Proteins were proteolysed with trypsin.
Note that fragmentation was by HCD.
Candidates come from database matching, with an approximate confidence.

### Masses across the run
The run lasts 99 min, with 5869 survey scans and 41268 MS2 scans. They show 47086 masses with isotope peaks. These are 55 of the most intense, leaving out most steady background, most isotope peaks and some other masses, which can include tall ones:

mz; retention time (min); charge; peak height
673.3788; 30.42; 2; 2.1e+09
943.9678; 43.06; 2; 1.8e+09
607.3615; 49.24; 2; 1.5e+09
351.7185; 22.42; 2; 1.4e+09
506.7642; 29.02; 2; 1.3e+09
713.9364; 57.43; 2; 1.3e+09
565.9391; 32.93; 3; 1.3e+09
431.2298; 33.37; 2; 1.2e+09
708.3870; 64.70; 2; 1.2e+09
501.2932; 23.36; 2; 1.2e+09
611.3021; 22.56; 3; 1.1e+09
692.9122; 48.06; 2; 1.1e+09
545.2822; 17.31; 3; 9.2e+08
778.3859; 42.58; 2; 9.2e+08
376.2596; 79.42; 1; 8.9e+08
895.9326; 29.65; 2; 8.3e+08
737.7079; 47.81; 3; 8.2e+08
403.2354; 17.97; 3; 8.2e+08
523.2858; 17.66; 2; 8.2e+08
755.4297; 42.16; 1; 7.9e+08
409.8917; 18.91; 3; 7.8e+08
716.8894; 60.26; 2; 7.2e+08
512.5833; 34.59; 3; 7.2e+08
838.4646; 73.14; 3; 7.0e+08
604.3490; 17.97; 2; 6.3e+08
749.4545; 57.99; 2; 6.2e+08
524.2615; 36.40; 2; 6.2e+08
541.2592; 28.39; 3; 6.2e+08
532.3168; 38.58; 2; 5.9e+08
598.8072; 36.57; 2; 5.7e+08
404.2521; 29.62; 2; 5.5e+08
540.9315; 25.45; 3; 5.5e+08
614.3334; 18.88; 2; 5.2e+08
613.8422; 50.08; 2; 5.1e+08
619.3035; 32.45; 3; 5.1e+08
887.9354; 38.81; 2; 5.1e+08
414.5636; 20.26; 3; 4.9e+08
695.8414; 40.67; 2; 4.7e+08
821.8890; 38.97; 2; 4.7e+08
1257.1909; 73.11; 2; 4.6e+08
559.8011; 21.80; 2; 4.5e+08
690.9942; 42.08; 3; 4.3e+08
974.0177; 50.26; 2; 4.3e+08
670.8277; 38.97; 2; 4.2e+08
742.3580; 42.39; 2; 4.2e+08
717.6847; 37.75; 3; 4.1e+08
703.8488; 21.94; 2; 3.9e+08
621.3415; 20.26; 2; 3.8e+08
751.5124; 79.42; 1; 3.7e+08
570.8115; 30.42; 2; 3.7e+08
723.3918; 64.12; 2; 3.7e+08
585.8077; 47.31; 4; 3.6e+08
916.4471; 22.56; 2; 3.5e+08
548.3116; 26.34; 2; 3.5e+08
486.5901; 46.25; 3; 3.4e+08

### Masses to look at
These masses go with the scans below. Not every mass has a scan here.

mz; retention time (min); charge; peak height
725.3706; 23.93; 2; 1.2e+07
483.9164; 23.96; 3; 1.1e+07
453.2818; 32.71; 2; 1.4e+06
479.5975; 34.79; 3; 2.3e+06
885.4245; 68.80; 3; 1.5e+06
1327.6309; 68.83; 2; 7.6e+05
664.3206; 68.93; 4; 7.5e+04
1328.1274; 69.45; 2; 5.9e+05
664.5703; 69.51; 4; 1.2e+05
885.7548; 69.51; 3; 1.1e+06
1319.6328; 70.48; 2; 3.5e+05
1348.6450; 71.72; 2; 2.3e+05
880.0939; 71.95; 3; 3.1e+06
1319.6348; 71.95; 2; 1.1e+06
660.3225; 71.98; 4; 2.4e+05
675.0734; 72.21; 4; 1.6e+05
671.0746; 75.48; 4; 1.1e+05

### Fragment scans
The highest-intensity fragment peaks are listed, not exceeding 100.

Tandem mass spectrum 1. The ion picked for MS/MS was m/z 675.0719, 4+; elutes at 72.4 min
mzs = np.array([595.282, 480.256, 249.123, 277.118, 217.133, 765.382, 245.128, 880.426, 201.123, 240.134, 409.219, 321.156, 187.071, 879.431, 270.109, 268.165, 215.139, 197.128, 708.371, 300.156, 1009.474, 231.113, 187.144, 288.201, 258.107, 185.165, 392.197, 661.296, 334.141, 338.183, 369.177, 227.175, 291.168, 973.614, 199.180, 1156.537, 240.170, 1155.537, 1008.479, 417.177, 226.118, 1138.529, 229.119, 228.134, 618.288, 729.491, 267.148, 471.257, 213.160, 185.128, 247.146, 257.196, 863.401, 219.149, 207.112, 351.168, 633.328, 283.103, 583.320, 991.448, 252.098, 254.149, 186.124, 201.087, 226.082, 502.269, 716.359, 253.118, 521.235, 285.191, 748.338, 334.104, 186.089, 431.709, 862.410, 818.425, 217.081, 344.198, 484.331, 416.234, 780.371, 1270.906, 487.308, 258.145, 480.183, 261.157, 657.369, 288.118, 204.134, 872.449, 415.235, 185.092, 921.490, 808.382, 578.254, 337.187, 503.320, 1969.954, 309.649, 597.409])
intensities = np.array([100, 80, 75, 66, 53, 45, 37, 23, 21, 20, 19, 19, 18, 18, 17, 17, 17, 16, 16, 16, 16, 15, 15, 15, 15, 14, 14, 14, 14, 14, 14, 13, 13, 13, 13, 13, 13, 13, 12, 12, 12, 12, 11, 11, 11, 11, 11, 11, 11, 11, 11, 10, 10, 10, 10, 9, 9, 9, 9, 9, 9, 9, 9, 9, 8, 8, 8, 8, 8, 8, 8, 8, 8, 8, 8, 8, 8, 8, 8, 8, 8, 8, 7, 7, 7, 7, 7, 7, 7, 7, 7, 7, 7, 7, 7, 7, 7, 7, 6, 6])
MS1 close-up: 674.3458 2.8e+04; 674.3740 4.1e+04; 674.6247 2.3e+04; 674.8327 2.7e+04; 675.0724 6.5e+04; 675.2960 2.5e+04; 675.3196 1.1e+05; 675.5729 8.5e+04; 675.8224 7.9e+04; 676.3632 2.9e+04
Peak identities: 338.183 is y2+ +YR, 409.219 is y3+ +A, 480.256 is y4+ +A, 595.282 is y5+ +D, 708.371 is y6+ +I, 765.382 is y7+ +G, 879.431 is y8+ +N, 1008.479 is y9+ +E, 1155.537 is y10+ +F, 285.191 is b2+ +K(+43.01)I, 471.257 is b4+ +AD, 618.288 is b5+ +M(+15.99), 309.649 is b5++, 862.410 is b7+ +FP, 431.709 is b7++, 1009.474 is b8+ +F, 1156.537 is b9+ +F, 321.156 is y2-NH3+, 392.197 is y3-NH3+, 578.254 is y5-NH3+, 991.448 is y9-NH3+, 268.165 is b2-NH3+, 748.338 is b6-NH3+, 1138.529 is b9-H2O+, 257.196 is a2+, 240.134 is GTV-H2O internal, 258.107 is DAA internal, 258.145 is GTV internal, 270.109 is EGT-H2O internal, 288.118 is EGT internal, 300.156 is IAD internal, 334.104 is ADM(+15.99) internal, 334.141 is FEG internal, 521.235 is PFFE internal
Plausible peptides:
#1 K(+43.01)IADM(+15.99)FPFFEGTVFENGIDAAYR, tentative
#2 (+43.01)-KIADM(+15.99)FPFFEGTVFENGIDAAYR, speculative

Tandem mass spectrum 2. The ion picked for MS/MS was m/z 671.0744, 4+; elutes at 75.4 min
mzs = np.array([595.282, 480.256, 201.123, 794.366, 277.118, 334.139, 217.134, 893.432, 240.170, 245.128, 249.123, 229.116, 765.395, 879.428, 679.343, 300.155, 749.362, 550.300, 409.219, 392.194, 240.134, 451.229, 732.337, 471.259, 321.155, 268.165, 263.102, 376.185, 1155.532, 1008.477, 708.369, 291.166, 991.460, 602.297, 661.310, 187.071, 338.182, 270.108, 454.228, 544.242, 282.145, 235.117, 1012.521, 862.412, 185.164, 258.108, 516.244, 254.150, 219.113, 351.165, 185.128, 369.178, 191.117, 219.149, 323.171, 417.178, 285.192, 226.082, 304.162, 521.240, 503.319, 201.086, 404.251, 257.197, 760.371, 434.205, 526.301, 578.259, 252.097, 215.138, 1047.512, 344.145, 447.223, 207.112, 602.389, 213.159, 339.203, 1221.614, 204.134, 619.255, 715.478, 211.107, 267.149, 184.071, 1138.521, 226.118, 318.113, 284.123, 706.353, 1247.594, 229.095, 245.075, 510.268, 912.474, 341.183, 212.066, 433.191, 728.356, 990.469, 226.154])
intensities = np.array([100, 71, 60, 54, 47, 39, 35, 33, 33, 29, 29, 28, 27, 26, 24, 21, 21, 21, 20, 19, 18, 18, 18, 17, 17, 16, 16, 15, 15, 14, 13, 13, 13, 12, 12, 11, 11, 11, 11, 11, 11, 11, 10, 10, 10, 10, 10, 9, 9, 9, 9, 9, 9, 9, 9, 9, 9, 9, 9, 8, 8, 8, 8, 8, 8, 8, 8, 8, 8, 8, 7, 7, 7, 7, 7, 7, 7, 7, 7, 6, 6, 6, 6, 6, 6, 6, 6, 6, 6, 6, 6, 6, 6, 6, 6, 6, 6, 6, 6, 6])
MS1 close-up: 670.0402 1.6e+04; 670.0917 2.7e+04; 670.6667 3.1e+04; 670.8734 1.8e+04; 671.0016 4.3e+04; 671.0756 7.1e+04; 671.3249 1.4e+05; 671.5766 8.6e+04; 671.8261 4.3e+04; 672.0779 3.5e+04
Peak identities: 338.182 is y2+ +YR, 409.219 is y3+ +A, 480.256 is y4+ +A, 595.282 is y5+ +D, 708.369 is y6+ +I, 765.395 is y7+ +G, 879.428 is y8+ +N, 1008.477 is y9+ +E, 1155.532 is y10+ +F, 285.192 is b2+ +K(+43.01)I, 471.259 is b4+ +AD, 602.297 is b5+ +M, 749.362 is b6+ +F, 321.155 is y2-NH3+, 392.194 is y3-NH3+, 578.259 is y5-NH3+, 862.412 is y8-NH3+, 990.469 is y9-H2O+, 991.460 is y9-NH3+, 1138.521 is y10-NH3+, 268.165 is b2-NH3+, 339.203 is b3-NH3+, 454.228 is b4-NH3+, 732.337 is b6-NH3+, 257.197 is a2+, 258.108 is DAA internal, 300.155 is IAD internal, 318.113 is ADM internal, 334.139 is FEG internal, 376.185 is VFE internal, 521.240 is PFFE internal
Plausible peptides:
#1 K(+43.01)IADMFPFFEGTVFENGIDAAYR, tentative
#2 (+43.01)-KIADMFPFFEGTVFENGIDAAYR, speculative

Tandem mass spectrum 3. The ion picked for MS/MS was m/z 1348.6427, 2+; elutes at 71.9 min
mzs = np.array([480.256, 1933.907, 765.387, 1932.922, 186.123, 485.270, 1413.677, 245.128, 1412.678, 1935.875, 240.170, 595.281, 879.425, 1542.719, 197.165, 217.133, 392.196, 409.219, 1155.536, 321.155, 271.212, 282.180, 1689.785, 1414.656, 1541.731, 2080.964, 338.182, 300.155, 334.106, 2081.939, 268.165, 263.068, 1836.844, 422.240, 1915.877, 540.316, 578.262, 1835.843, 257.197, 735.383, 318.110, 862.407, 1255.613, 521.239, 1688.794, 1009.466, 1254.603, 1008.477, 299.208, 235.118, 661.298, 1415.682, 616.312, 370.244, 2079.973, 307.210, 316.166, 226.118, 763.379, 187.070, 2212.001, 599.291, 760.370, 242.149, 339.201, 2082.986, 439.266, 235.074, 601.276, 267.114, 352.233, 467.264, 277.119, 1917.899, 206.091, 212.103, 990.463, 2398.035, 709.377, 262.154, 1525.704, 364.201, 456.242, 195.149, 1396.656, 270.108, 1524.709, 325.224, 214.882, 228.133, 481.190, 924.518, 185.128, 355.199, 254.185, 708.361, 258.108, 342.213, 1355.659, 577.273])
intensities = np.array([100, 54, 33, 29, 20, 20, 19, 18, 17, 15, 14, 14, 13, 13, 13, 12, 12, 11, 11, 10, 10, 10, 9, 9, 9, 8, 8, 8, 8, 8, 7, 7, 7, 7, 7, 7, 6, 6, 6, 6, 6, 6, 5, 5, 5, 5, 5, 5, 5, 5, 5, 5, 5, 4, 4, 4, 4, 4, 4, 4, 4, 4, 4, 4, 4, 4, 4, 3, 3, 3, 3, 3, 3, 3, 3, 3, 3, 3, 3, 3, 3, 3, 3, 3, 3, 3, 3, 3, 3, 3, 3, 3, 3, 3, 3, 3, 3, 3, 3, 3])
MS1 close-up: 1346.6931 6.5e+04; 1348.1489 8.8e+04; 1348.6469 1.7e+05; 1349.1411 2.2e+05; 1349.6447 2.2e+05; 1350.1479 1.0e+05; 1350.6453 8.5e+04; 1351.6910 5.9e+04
Peak identities: 338.182 is y2+ +YR, 409.219 is y3+ +A, 480.256 is y4+ +A, 595.281 is y5+ +D, 708.361 is y6+ +I, 765.387 is y7+ +G, 879.425 is y8+ +N, 1254.603 is y11+ +VFE, 1355.659 is y12+ +T, 1412.678 is y13+ +G, 1835.843 is y16+ +FFE, 1932.922 is y17+ +P, 2079.973 is y18+ +F, 1008.477 is b8+, 1155.536 is b9+ +F, 1541.731 is b13+, 1688.794 is b14+ +F, 321.155 is y2-NH3+, 392.196 is y3-NH3+, 577.273 is y5-H2O+, 578.262 is y5-NH3+, 862.407 is y8-NH3+, 1915.877 is y17-NH3+, 282.180 is b2-H2O+, 599.291 is b5-H2O+, 990.463 is b8-H2O+, 1524.709 is b13-NH3+, 185.128 is IA internal, 187.070 is AD internal, 217.133 is FP-CO internal, 245.128 is FP internal, 258.108 is DAA internal, 277.119 is FE internal, 300.155 is IAD internal, 318.110 is ADM internal, 521.239 is PFFE internal, 1255.613 is y11+ isotope, 1413.677 is y13+ isotope, 1525.704 is b13-NH3+ isotope, 1689.785 is b14+ isotope, 1836.844 is y16+ isotope, 2080.964 is y18+ isotope
Plausible peptides:
#1 K(+58.01)IADMFPFFEGTVFENGIDAAYR, fair

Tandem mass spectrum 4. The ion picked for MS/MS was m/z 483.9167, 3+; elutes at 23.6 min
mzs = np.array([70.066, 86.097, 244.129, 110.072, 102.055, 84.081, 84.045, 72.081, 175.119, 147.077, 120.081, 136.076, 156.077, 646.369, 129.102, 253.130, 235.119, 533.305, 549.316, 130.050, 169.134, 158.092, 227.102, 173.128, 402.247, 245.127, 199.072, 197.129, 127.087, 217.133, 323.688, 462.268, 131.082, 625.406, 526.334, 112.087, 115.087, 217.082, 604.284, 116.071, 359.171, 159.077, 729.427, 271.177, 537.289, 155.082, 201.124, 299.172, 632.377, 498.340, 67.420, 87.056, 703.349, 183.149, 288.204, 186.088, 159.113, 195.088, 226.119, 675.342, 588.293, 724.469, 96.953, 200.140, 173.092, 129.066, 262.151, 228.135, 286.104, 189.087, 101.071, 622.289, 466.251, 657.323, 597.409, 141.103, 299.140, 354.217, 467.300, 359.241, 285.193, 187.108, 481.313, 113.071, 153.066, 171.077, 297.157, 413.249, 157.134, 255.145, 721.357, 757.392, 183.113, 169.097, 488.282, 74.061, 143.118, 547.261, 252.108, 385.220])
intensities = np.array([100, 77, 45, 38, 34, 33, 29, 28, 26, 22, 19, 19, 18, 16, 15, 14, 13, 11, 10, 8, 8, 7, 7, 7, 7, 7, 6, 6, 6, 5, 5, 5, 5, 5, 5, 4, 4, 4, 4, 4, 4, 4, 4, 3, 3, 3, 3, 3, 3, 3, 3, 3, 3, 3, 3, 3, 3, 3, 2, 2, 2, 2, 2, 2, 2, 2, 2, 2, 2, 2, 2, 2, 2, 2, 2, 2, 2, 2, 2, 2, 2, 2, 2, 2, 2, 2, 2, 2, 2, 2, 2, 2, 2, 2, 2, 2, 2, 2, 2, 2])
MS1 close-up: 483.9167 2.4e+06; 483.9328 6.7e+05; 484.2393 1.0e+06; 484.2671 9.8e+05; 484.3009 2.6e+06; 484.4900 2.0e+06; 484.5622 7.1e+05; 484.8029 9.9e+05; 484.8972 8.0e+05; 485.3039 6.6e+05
Peak identities: 175.119 is y1+ +R, 288.204 is y2+ +L, 402.247 is y3+ +N, 549.316 is y4+ +F, 646.369 is y5+ +P, 323.688 is y5++, 285.193 is b3+ +KGV, 158.092 is y1-NH3+, 271.177 is y2-NH3+, 385.220 is y3-NH3+, 169.097 is b2-NH3+, 354.217 is b4-H2O+, 657.323 is b7-H2O+, 226.119 is GVS-H2O internal, 244.129 is GVS internal, 359.171 is PFN internal, 70.066 is Imm-P, 72.081 is Imm-V, 84.045 is Imm-E-H2O, 84.081 is Imm-K-NH3, 86.097 is Imm-L/I, 87.056 is Imm-N, 102.055 is Imm-E, 112.087 is Imm-R-NH3, 120.081 is Imm-F
Plausible peptides:
#1 KGVSSESEPFNLR, firm

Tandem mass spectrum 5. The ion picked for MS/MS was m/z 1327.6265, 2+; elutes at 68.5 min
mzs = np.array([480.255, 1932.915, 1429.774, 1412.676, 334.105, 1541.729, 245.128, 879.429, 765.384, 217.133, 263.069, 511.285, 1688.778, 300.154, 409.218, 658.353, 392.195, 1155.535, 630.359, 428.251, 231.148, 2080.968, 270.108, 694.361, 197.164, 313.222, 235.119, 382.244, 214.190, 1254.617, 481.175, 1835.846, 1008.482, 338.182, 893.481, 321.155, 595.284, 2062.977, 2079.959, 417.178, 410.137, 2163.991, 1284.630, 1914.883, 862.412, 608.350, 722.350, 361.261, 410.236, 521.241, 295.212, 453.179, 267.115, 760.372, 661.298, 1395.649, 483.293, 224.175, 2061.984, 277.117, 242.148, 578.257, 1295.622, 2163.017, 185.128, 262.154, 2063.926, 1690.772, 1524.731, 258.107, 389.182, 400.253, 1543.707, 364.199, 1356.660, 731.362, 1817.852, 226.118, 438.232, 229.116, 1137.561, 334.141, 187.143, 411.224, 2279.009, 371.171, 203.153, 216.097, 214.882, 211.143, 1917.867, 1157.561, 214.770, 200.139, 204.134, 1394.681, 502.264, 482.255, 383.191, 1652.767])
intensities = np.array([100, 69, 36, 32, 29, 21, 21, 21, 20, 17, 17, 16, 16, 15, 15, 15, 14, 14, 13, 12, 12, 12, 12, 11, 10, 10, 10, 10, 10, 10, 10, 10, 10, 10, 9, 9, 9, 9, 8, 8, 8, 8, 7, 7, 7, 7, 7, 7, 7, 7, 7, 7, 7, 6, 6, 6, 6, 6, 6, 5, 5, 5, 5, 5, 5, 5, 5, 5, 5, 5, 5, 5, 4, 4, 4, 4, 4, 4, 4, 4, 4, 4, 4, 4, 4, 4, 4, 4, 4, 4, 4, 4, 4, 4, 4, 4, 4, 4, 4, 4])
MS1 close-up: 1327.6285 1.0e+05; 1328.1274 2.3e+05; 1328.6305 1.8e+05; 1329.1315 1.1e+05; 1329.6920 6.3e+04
Peak identities: 338.182 is y2+ +YR, 409.218 is y3+ +A, 480.255 is y4+ +A, 595.284 is y5+ +D, 765.384 is y7+ +GI, 879.429 is y8+ +N, 1008.482 is y9+ +E, 1155.535 is y10+ +F, 1254.617 is y11+ +V, 1412.676 is y13+ +GT, 1541.729 is y14+ +E, 1688.778 is y15+ +F, 1835.846 is y16+ +F, 1932.915 is y17+ +P, 2079.959 is y18+ +F, 313.222 is b3+ +KIA, 428.251 is b4+ +D, 722.350 is b6+ +M(+15.99)F, 321.155 is y2-NH3+, 392.195 is y3-NH3+, 578.257 is y5-NH3+, 862.412 is y8-NH3+, 1394.681 is y13-H2O+, 1395.649 is y13-NH3+, 1817.852 is y16-H2O+, 1914.883 is y17-H2O+, 2061.984 is y18-H2O+, 2062.977 is y18-NH3+, 2163.017 is y19-CH4SO+, 224.175 is b2-H2O+, 295.212 is b3-H2O+, 410.236 is b4-H2O+, 411.224 is b4-NH3+, 511.285 is b5-CH4SO+, 658.353 is b6-CH4SO+, 214.190 is a2+, 400.253 is a4+, 694.361 is a6+, 1295.622 is precursor-CH4SO++, 185.128 is IA internal, 217.133 is FP-CO internal, 229.116 is ID internal, 245.128 is FP internal, 258.107 is DAA internal, 263.069 is DM(+15.99) internal, 277.117 is FE internal, 300.154 is IAD internal, 334.105 is ADM(+15.99) internal, 334.141 is FEG internal, 410.137 is DM(+15.99)F internal, 481.175 is ADM(+15.99)F internal, 521.241 is PFFE internal, 2080.968 is y18+ isotope
Plausible peptides:
#1 KIADM(+15.99)FPFFEGTVFENGIDAAYR, good

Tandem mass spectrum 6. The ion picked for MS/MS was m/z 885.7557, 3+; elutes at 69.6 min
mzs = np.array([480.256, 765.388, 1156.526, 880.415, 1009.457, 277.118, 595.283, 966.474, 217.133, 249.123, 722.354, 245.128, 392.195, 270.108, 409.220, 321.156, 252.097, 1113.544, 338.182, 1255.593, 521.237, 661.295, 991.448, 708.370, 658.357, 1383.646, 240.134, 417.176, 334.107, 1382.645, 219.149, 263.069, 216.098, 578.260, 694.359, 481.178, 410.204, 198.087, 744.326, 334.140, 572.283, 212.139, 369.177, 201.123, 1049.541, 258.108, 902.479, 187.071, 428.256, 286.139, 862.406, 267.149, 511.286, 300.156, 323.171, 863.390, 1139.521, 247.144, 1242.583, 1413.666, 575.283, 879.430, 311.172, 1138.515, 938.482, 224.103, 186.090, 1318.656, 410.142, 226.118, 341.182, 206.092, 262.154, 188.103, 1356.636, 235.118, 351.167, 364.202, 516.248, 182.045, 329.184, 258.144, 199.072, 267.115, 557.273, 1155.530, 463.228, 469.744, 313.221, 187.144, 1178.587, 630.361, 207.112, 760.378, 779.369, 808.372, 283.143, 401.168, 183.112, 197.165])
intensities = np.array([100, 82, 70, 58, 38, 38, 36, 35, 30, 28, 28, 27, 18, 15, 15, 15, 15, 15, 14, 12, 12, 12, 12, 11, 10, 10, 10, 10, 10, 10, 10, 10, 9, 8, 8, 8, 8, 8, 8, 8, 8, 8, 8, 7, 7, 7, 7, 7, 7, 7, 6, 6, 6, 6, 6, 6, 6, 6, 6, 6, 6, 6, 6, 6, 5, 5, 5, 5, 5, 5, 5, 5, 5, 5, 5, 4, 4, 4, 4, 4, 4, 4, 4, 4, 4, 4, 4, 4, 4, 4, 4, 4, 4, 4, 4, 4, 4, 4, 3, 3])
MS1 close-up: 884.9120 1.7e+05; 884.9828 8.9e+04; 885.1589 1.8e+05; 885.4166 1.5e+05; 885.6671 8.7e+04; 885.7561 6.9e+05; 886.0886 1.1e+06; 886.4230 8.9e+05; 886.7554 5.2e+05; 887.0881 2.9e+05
Compared with scan 5, the neutral mass is about 1.01 Da heavier. Shared peaks include scan 5's b3+, b6+, y2+, y3+, y4+, y5+ and y7+. Moved by the same mass: scan 5's y10+ to 1156.526, y13+ to 1413.666.
Peak identities: 338.182 is y2+ +YR, 409.220 is y3+ +A, 480.256 is y4+ +A, 595.283 is y5+ +D, 708.370 is y6+ +I, 765.388 is y7+ +G, 880.415 is y8+ +N(+0.98), 1009.457 is y9+ +E, 1156.526 is y10+ +F, 1255.593 is y11+ +V, 1356.636 is y12+ +T, 1413.666 is y13+ +G, 313.221 is b3+ +KIA, 575.283 is b5+ +DM(+15.99), 722.354 is b6+ +F, 410.204 is b7++ +P, 966.474 is b8+ +F, 1113.544 is b9+ +F, 557.273 is b9++, 1242.583 is b10+ +E, 321.156 is y2-NH3+, 392.195 is y3-NH3+, 463.228 is y4-NH3+, 578.260 is y5-NH3+, 862.406 is y8-H2O+, 863.390 is y8-NH3+, 991.448 is y9-H2O+, 1138.515 is y10-H2O+, 511.286 is b5-CH4SO+, 658.357 is b6-CH4SO+, 902.479 is b8-CH4SO+, 1049.541 is b9-CH4SO+, 1178.587 is b10-CH4SO+, 1382.645 is b12-H2O+, 694.359 is a6+, 938.482 is a8+, 183.112 is TV-H2O internal, 187.071 is AD internal, 201.123 is TV internal, 217.133 is FP-CO internal, 219.149 is VF-CO internal, 240.134 is GTV-H2O internal, 245.128 is FP internal, 247.144 is VF internal, 249.123 is FE-CO internal, 258.108 is DAA internal, 258.144 is GTV internal, 263.069 is DM(+15.99) internal, 277.118 is FE internal, 286.139 is N(+0.98)GI internal, 300.156 is IAD internal, 334.107 is ADM(+15.99) internal, 334.140 is FEG internal, 401.168 is N(+0.98)GID internal, 481.178 is ADM(+15.99)F internal, 521.237 is PFFE internal, 1139.521 is y10-H2O+ isotope, 1383.646 is b12-H2O+ isotope
Plausible peptides:
#1 KIADM(+15.99)FPFFEGTVFEN(+0.98)GIDAAYR, firm

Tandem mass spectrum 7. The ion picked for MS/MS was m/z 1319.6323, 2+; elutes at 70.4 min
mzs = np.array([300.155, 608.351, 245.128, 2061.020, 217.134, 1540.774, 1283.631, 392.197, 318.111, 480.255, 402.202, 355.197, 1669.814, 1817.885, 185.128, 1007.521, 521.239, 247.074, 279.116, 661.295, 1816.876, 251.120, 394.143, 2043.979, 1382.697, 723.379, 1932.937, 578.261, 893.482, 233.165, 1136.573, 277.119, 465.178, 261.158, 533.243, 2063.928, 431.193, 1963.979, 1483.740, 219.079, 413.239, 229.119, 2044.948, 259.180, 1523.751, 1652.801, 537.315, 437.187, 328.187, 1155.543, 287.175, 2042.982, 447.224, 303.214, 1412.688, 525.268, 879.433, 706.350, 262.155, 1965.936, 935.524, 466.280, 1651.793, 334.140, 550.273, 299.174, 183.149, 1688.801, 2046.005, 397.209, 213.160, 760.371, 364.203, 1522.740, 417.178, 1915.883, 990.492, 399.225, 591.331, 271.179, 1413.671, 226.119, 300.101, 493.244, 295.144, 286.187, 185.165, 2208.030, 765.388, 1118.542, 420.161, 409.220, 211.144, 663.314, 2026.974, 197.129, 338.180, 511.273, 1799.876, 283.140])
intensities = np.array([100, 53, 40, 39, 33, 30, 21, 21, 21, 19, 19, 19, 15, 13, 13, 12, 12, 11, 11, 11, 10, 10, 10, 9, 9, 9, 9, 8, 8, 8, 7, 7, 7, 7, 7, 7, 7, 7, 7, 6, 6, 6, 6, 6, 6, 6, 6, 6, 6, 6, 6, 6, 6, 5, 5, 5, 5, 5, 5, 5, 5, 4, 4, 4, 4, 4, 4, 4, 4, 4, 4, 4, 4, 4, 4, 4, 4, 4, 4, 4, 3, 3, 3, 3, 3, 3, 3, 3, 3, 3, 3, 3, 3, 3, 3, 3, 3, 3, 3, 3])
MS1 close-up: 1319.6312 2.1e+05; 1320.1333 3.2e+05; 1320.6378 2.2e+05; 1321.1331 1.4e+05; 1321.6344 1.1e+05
Peak identities: no ion series assigned
Plausible peptides: no confident match

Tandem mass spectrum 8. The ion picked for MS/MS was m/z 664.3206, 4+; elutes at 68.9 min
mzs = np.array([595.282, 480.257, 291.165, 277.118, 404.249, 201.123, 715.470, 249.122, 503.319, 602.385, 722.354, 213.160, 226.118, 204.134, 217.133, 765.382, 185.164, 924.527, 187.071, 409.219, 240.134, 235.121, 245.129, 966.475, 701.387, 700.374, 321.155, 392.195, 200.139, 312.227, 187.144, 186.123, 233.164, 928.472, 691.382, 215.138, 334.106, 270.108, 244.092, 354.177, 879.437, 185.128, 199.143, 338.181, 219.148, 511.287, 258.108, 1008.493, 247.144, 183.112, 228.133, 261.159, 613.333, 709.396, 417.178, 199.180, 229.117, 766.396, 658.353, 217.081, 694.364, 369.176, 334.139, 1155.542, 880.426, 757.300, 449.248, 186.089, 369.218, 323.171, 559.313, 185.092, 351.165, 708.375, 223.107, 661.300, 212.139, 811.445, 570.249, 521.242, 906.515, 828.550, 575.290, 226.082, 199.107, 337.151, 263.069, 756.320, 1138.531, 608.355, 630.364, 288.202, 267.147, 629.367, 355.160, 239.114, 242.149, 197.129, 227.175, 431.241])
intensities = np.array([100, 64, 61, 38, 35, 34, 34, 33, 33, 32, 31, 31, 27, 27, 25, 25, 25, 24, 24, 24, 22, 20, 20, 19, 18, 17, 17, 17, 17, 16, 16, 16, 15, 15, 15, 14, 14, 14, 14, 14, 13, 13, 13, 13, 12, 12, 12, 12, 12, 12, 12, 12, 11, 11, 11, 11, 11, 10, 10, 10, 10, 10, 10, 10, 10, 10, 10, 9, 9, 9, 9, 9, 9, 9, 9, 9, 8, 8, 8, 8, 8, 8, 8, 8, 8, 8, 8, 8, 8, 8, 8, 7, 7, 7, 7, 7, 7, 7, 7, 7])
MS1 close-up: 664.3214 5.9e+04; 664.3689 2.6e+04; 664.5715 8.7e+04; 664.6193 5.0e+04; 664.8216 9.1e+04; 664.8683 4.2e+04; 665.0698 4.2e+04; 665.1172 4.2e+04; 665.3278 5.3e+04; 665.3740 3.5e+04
The same neutral mass as scan 5, in a different charge state and at about the same time. Recurring here: scan 5's b6+, y2+, y3+, y4+, y5+, y7+, y8+ and y10+.
Peak identities: 338.181 is y2+ +YR, 409.219 is y3+ +A, 480.257 is y4+ +A, 595.282 is y5+ +D, 708.375 is y6+ +I, 765.382 is y7+ +G, 879.437 is y8+ +N, 1155.542 is y10+ +FE, 575.290 is b5+, 722.354 is b6+ +F, 966.475 is b8+ +PF, 321.155 is y2-NH3+, 392.195 is y3-NH3+, 1138.531 is y10-NH3+, 511.287 is b5-CH4SO+, 658.353 is b6-CH4SO+, 694.364 is a6+, 258.108 is DAA internal, 334.106 is ADM(+15.99) internal, 334.139 is FEG internal, 521.242 is PFFE internal
Plausible peptides:
#1 KIADM(+15.99)FPFFEGTVFENGIDAAYR, firm

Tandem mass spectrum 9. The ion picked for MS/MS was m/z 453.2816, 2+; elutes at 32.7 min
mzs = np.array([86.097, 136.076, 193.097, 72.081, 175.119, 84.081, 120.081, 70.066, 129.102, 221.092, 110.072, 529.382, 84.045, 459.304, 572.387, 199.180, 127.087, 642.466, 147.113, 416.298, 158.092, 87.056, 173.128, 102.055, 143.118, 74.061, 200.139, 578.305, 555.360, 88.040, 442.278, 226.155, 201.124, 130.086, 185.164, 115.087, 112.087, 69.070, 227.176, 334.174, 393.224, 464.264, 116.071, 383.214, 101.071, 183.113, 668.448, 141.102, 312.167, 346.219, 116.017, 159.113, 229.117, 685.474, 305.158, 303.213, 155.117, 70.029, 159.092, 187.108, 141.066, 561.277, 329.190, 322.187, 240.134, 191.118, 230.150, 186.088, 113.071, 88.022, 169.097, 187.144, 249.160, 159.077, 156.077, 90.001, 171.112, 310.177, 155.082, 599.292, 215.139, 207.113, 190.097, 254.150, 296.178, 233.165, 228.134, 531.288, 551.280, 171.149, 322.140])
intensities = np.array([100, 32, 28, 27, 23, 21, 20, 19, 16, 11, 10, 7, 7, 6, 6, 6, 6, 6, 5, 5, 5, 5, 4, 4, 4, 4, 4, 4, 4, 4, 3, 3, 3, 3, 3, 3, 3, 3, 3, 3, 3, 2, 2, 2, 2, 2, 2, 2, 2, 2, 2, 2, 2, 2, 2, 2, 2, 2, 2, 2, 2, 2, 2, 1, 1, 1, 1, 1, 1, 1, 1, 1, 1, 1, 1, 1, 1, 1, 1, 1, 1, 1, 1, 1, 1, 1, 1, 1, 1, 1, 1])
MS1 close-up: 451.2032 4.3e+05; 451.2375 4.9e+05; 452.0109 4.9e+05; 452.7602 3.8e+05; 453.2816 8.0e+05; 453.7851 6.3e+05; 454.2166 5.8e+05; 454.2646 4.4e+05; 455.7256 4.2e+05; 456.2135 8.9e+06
Peak identities: 175.119 is y1+ +R, 346.219 is y2+ +K(+43.01), 459.304 is y3+ +I, 572.387 is y4+ +L, 685.474 is y5+ +L, 221.092 is b2+ +GY, 334.174 is b3+ +L, 158.092 is y1-NH3+, 329.190 is y2-NH3+, 442.278 is y3-NH3+, 555.360 is y4-NH3+, 668.448 is y5-NH3+, 193.097 is a2+, 199.180 is LL-CO internal, 227.176 is LL internal, 86.097 is Imm-L/I, 112.087 is Imm-R-NH3, 136.076 is Imm-Y
Plausible peptides:
#1 GYLLIK(+43.01)R, speculative
#2 GYLILK(+43.01)R, speculative
#3 GYLLLK(+43.01)R, speculative

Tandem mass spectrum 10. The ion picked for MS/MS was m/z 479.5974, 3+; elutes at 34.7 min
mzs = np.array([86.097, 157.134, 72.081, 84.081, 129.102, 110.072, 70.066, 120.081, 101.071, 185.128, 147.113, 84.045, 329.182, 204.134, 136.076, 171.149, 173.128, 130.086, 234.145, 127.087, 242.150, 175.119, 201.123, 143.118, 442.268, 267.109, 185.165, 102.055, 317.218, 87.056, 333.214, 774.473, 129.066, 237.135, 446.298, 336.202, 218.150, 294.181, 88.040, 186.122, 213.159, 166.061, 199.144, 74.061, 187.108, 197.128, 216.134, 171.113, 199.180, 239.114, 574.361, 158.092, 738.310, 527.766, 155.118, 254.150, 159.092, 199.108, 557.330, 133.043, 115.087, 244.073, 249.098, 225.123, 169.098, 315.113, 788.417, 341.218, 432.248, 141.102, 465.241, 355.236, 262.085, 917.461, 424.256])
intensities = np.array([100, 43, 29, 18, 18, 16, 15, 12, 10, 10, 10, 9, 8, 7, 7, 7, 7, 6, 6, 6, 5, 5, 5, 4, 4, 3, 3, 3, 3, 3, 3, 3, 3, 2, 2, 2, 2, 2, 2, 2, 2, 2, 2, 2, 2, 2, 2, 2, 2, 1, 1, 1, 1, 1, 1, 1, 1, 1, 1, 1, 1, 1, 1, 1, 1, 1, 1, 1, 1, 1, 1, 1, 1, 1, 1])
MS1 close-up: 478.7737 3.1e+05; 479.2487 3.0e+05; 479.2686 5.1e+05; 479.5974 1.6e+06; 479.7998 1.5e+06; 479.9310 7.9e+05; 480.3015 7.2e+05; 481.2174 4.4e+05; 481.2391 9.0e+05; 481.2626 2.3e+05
Peak identities: 147.113 is y1+ +K, 74.061 is y1++, 204.134 is y2+ +G, 317.218 is y3+ +L, 432.248 is y4+ +D, 788.417 is y7+ +LQD, 917.461 is y8+ +E, 527.766 is y9++ +H, 185.128 is b2+ +AL, 129.102 is y1-H2O+, 130.086 is y1-NH3+, 186.122 is y2-H2O+, 187.108 is y2-NH3+, 157.134 is a2+, 143.118 is LG-CO internal, 171.113 is LG internal, 171.149 is VV-CO internal, 185.165 is LV-CO internal, 199.144 is VV internal, 213.159 is LV internal, 237.135 is VH internal, 239.114 is HE-CO internal, 242.150 is LQ internal, 249.098 is HE-H2O internal, 267.109 is HE internal, 336.202 is VVH internal, 72.081 is Imm-V, 84.045 is Imm-E-H2O, 84.081 is Imm-K-NH3, 86.097 is Imm-L/I, 88.040 is Imm-D, 101.071 is Imm-Q, 102.055 is Imm-E, 110.072 is Imm-H
Plausible peptides:
#1 ALVVHELQDDLGK, good

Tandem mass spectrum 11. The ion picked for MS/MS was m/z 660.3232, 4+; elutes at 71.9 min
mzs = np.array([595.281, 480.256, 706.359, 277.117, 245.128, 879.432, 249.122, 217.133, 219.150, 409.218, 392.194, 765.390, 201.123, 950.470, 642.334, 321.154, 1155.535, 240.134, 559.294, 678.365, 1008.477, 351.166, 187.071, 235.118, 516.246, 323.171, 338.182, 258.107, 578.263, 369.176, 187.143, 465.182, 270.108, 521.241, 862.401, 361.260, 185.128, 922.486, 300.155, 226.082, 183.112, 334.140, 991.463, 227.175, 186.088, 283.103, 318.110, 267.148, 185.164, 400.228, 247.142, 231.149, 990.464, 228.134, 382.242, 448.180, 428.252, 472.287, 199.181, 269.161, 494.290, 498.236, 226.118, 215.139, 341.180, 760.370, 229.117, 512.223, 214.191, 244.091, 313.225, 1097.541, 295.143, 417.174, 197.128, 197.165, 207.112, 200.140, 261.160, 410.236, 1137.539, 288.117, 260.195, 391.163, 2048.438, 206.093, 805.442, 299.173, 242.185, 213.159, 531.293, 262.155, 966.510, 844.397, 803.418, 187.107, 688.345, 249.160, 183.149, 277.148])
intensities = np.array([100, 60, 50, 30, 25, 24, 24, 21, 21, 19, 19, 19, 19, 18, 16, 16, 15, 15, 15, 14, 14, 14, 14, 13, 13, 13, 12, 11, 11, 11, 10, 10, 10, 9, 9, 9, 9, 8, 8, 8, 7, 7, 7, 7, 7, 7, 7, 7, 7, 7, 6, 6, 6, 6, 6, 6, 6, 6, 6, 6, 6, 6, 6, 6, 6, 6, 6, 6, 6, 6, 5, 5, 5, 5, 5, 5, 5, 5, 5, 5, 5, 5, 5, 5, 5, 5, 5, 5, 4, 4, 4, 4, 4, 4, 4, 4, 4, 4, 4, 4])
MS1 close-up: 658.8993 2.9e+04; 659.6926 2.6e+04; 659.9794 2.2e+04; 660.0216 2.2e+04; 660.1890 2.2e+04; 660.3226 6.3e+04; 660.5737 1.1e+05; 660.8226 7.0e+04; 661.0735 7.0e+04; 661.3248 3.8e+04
Relative to scan 5, this peptide measures about 15.97 Da lighter. Shared peaks include scan 5's y2+, y3+, y4+, y5+, y7+, y8+, y9+ and y10+. Moved by the same mass: that scan's b6+ to 706.359.
Peak identities: 338.182 is y2+ +YR, 409.218 is y3+ +A, 480.256 is y4+ +A, 595.281 is y5+ +D, 765.390 is y7+ +GI, 879.432 is y8+ +N, 1008.477 is y9+ +E, 1155.535 is y10+ +F, 242.185 is b2+ +KI, 313.225 is b3+ +A, 428.252 is b4+ +D, 559.294 is b5+ +M, 706.359 is b6+ +F, 803.418 is b7+ +P, 950.470 is b8+ +F, 1097.541 is b9+ +F, 321.154 is y2-NH3+, 392.194 is y3-NH3+, 578.263 is y5-NH3+, 862.401 is y8-NH3+, 990.464 is y9-H2O+, 991.463 is y9-NH3+, 1137.539 is y10-H2O+, 410.236 is b4-H2O+, 688.345 is b6-H2O+, 214.191 is a2+, 531.293 is a5+, 678.365 is a6+, 922.486 is a8+, 183.112 is TV-H2O internal, 185.128 is IA internal, 187.071 is AD internal, 201.123 is TV internal, 217.133 is FP-CO internal, 219.150 is VF-CO internal, 226.082 is EN-H2O internal, 229.117 is ID internal, 244.091 is EN internal, 245.128 is FP internal, 247.142 is VF internal, 249.122 is FE-CO internal, 258.107 is DAA internal, 267.148 is FF-CO internal, 270.108 is EGT-H2O internal, 277.117 is FE internal, 288.117 is EGT internal, 295.143 is FF internal, 300.155 is IAD internal, 318.110 is ADM internal, 334.140 is FEG internal, 391.163 is FEN internal, 448.180 is FENG internal, 465.182 is ADMF internal, 521.241 is PFFE internal
Plausible peptides:
#1 KIADMFPFFEGTVFENGIDAAYR, firm

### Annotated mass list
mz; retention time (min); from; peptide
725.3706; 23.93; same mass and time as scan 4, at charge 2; KGVSSESEPFNLR
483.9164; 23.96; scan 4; KGVSSESEPFNLR
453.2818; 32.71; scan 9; GYLLIK(+43.01)R (I or L uncertain)
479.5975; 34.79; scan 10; ALVVHELQDDLGK
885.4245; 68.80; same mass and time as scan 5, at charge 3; KIADM(+15.99)FPFFEGTVFENGIDAAYR
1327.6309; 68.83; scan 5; KIADM(+15.99)FPFFEGTVFENGIDAAYR
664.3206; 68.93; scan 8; KIADM(+15.99)FPFFEGTVFENGIDAAYR
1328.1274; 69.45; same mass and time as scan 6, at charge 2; KIADM(+15.99)FPFFEGTVFEN(+0.98)GIDAAYR
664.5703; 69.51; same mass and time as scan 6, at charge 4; KIADM(+15.99)FPFFEGTVFEN(+0.98)GIDAAYR
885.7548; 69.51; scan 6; KIADM(+15.99)FPFFEGTVFEN(+0.98)GIDAAYR
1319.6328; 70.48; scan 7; not assigned
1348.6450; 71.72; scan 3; K(+58.01)IADMFPFFEGTVFENGIDAAYR (uncertain)
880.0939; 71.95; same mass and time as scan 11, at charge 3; KIADMFPFFEGTVFENGIDAAYR
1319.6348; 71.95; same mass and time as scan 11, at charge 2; KIADMFPFFEGTVFENGIDAAYR
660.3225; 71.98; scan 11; KIADMFPFFEGTVFENGIDAAYR
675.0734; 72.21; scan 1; K(+43.01)IADM(+15.99)FPFFEGTVFENGIDAAYR (site uncertain)
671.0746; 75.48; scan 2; K(+43.01)IADMFPFFEGTVFENGIDAAYR (site uncertain)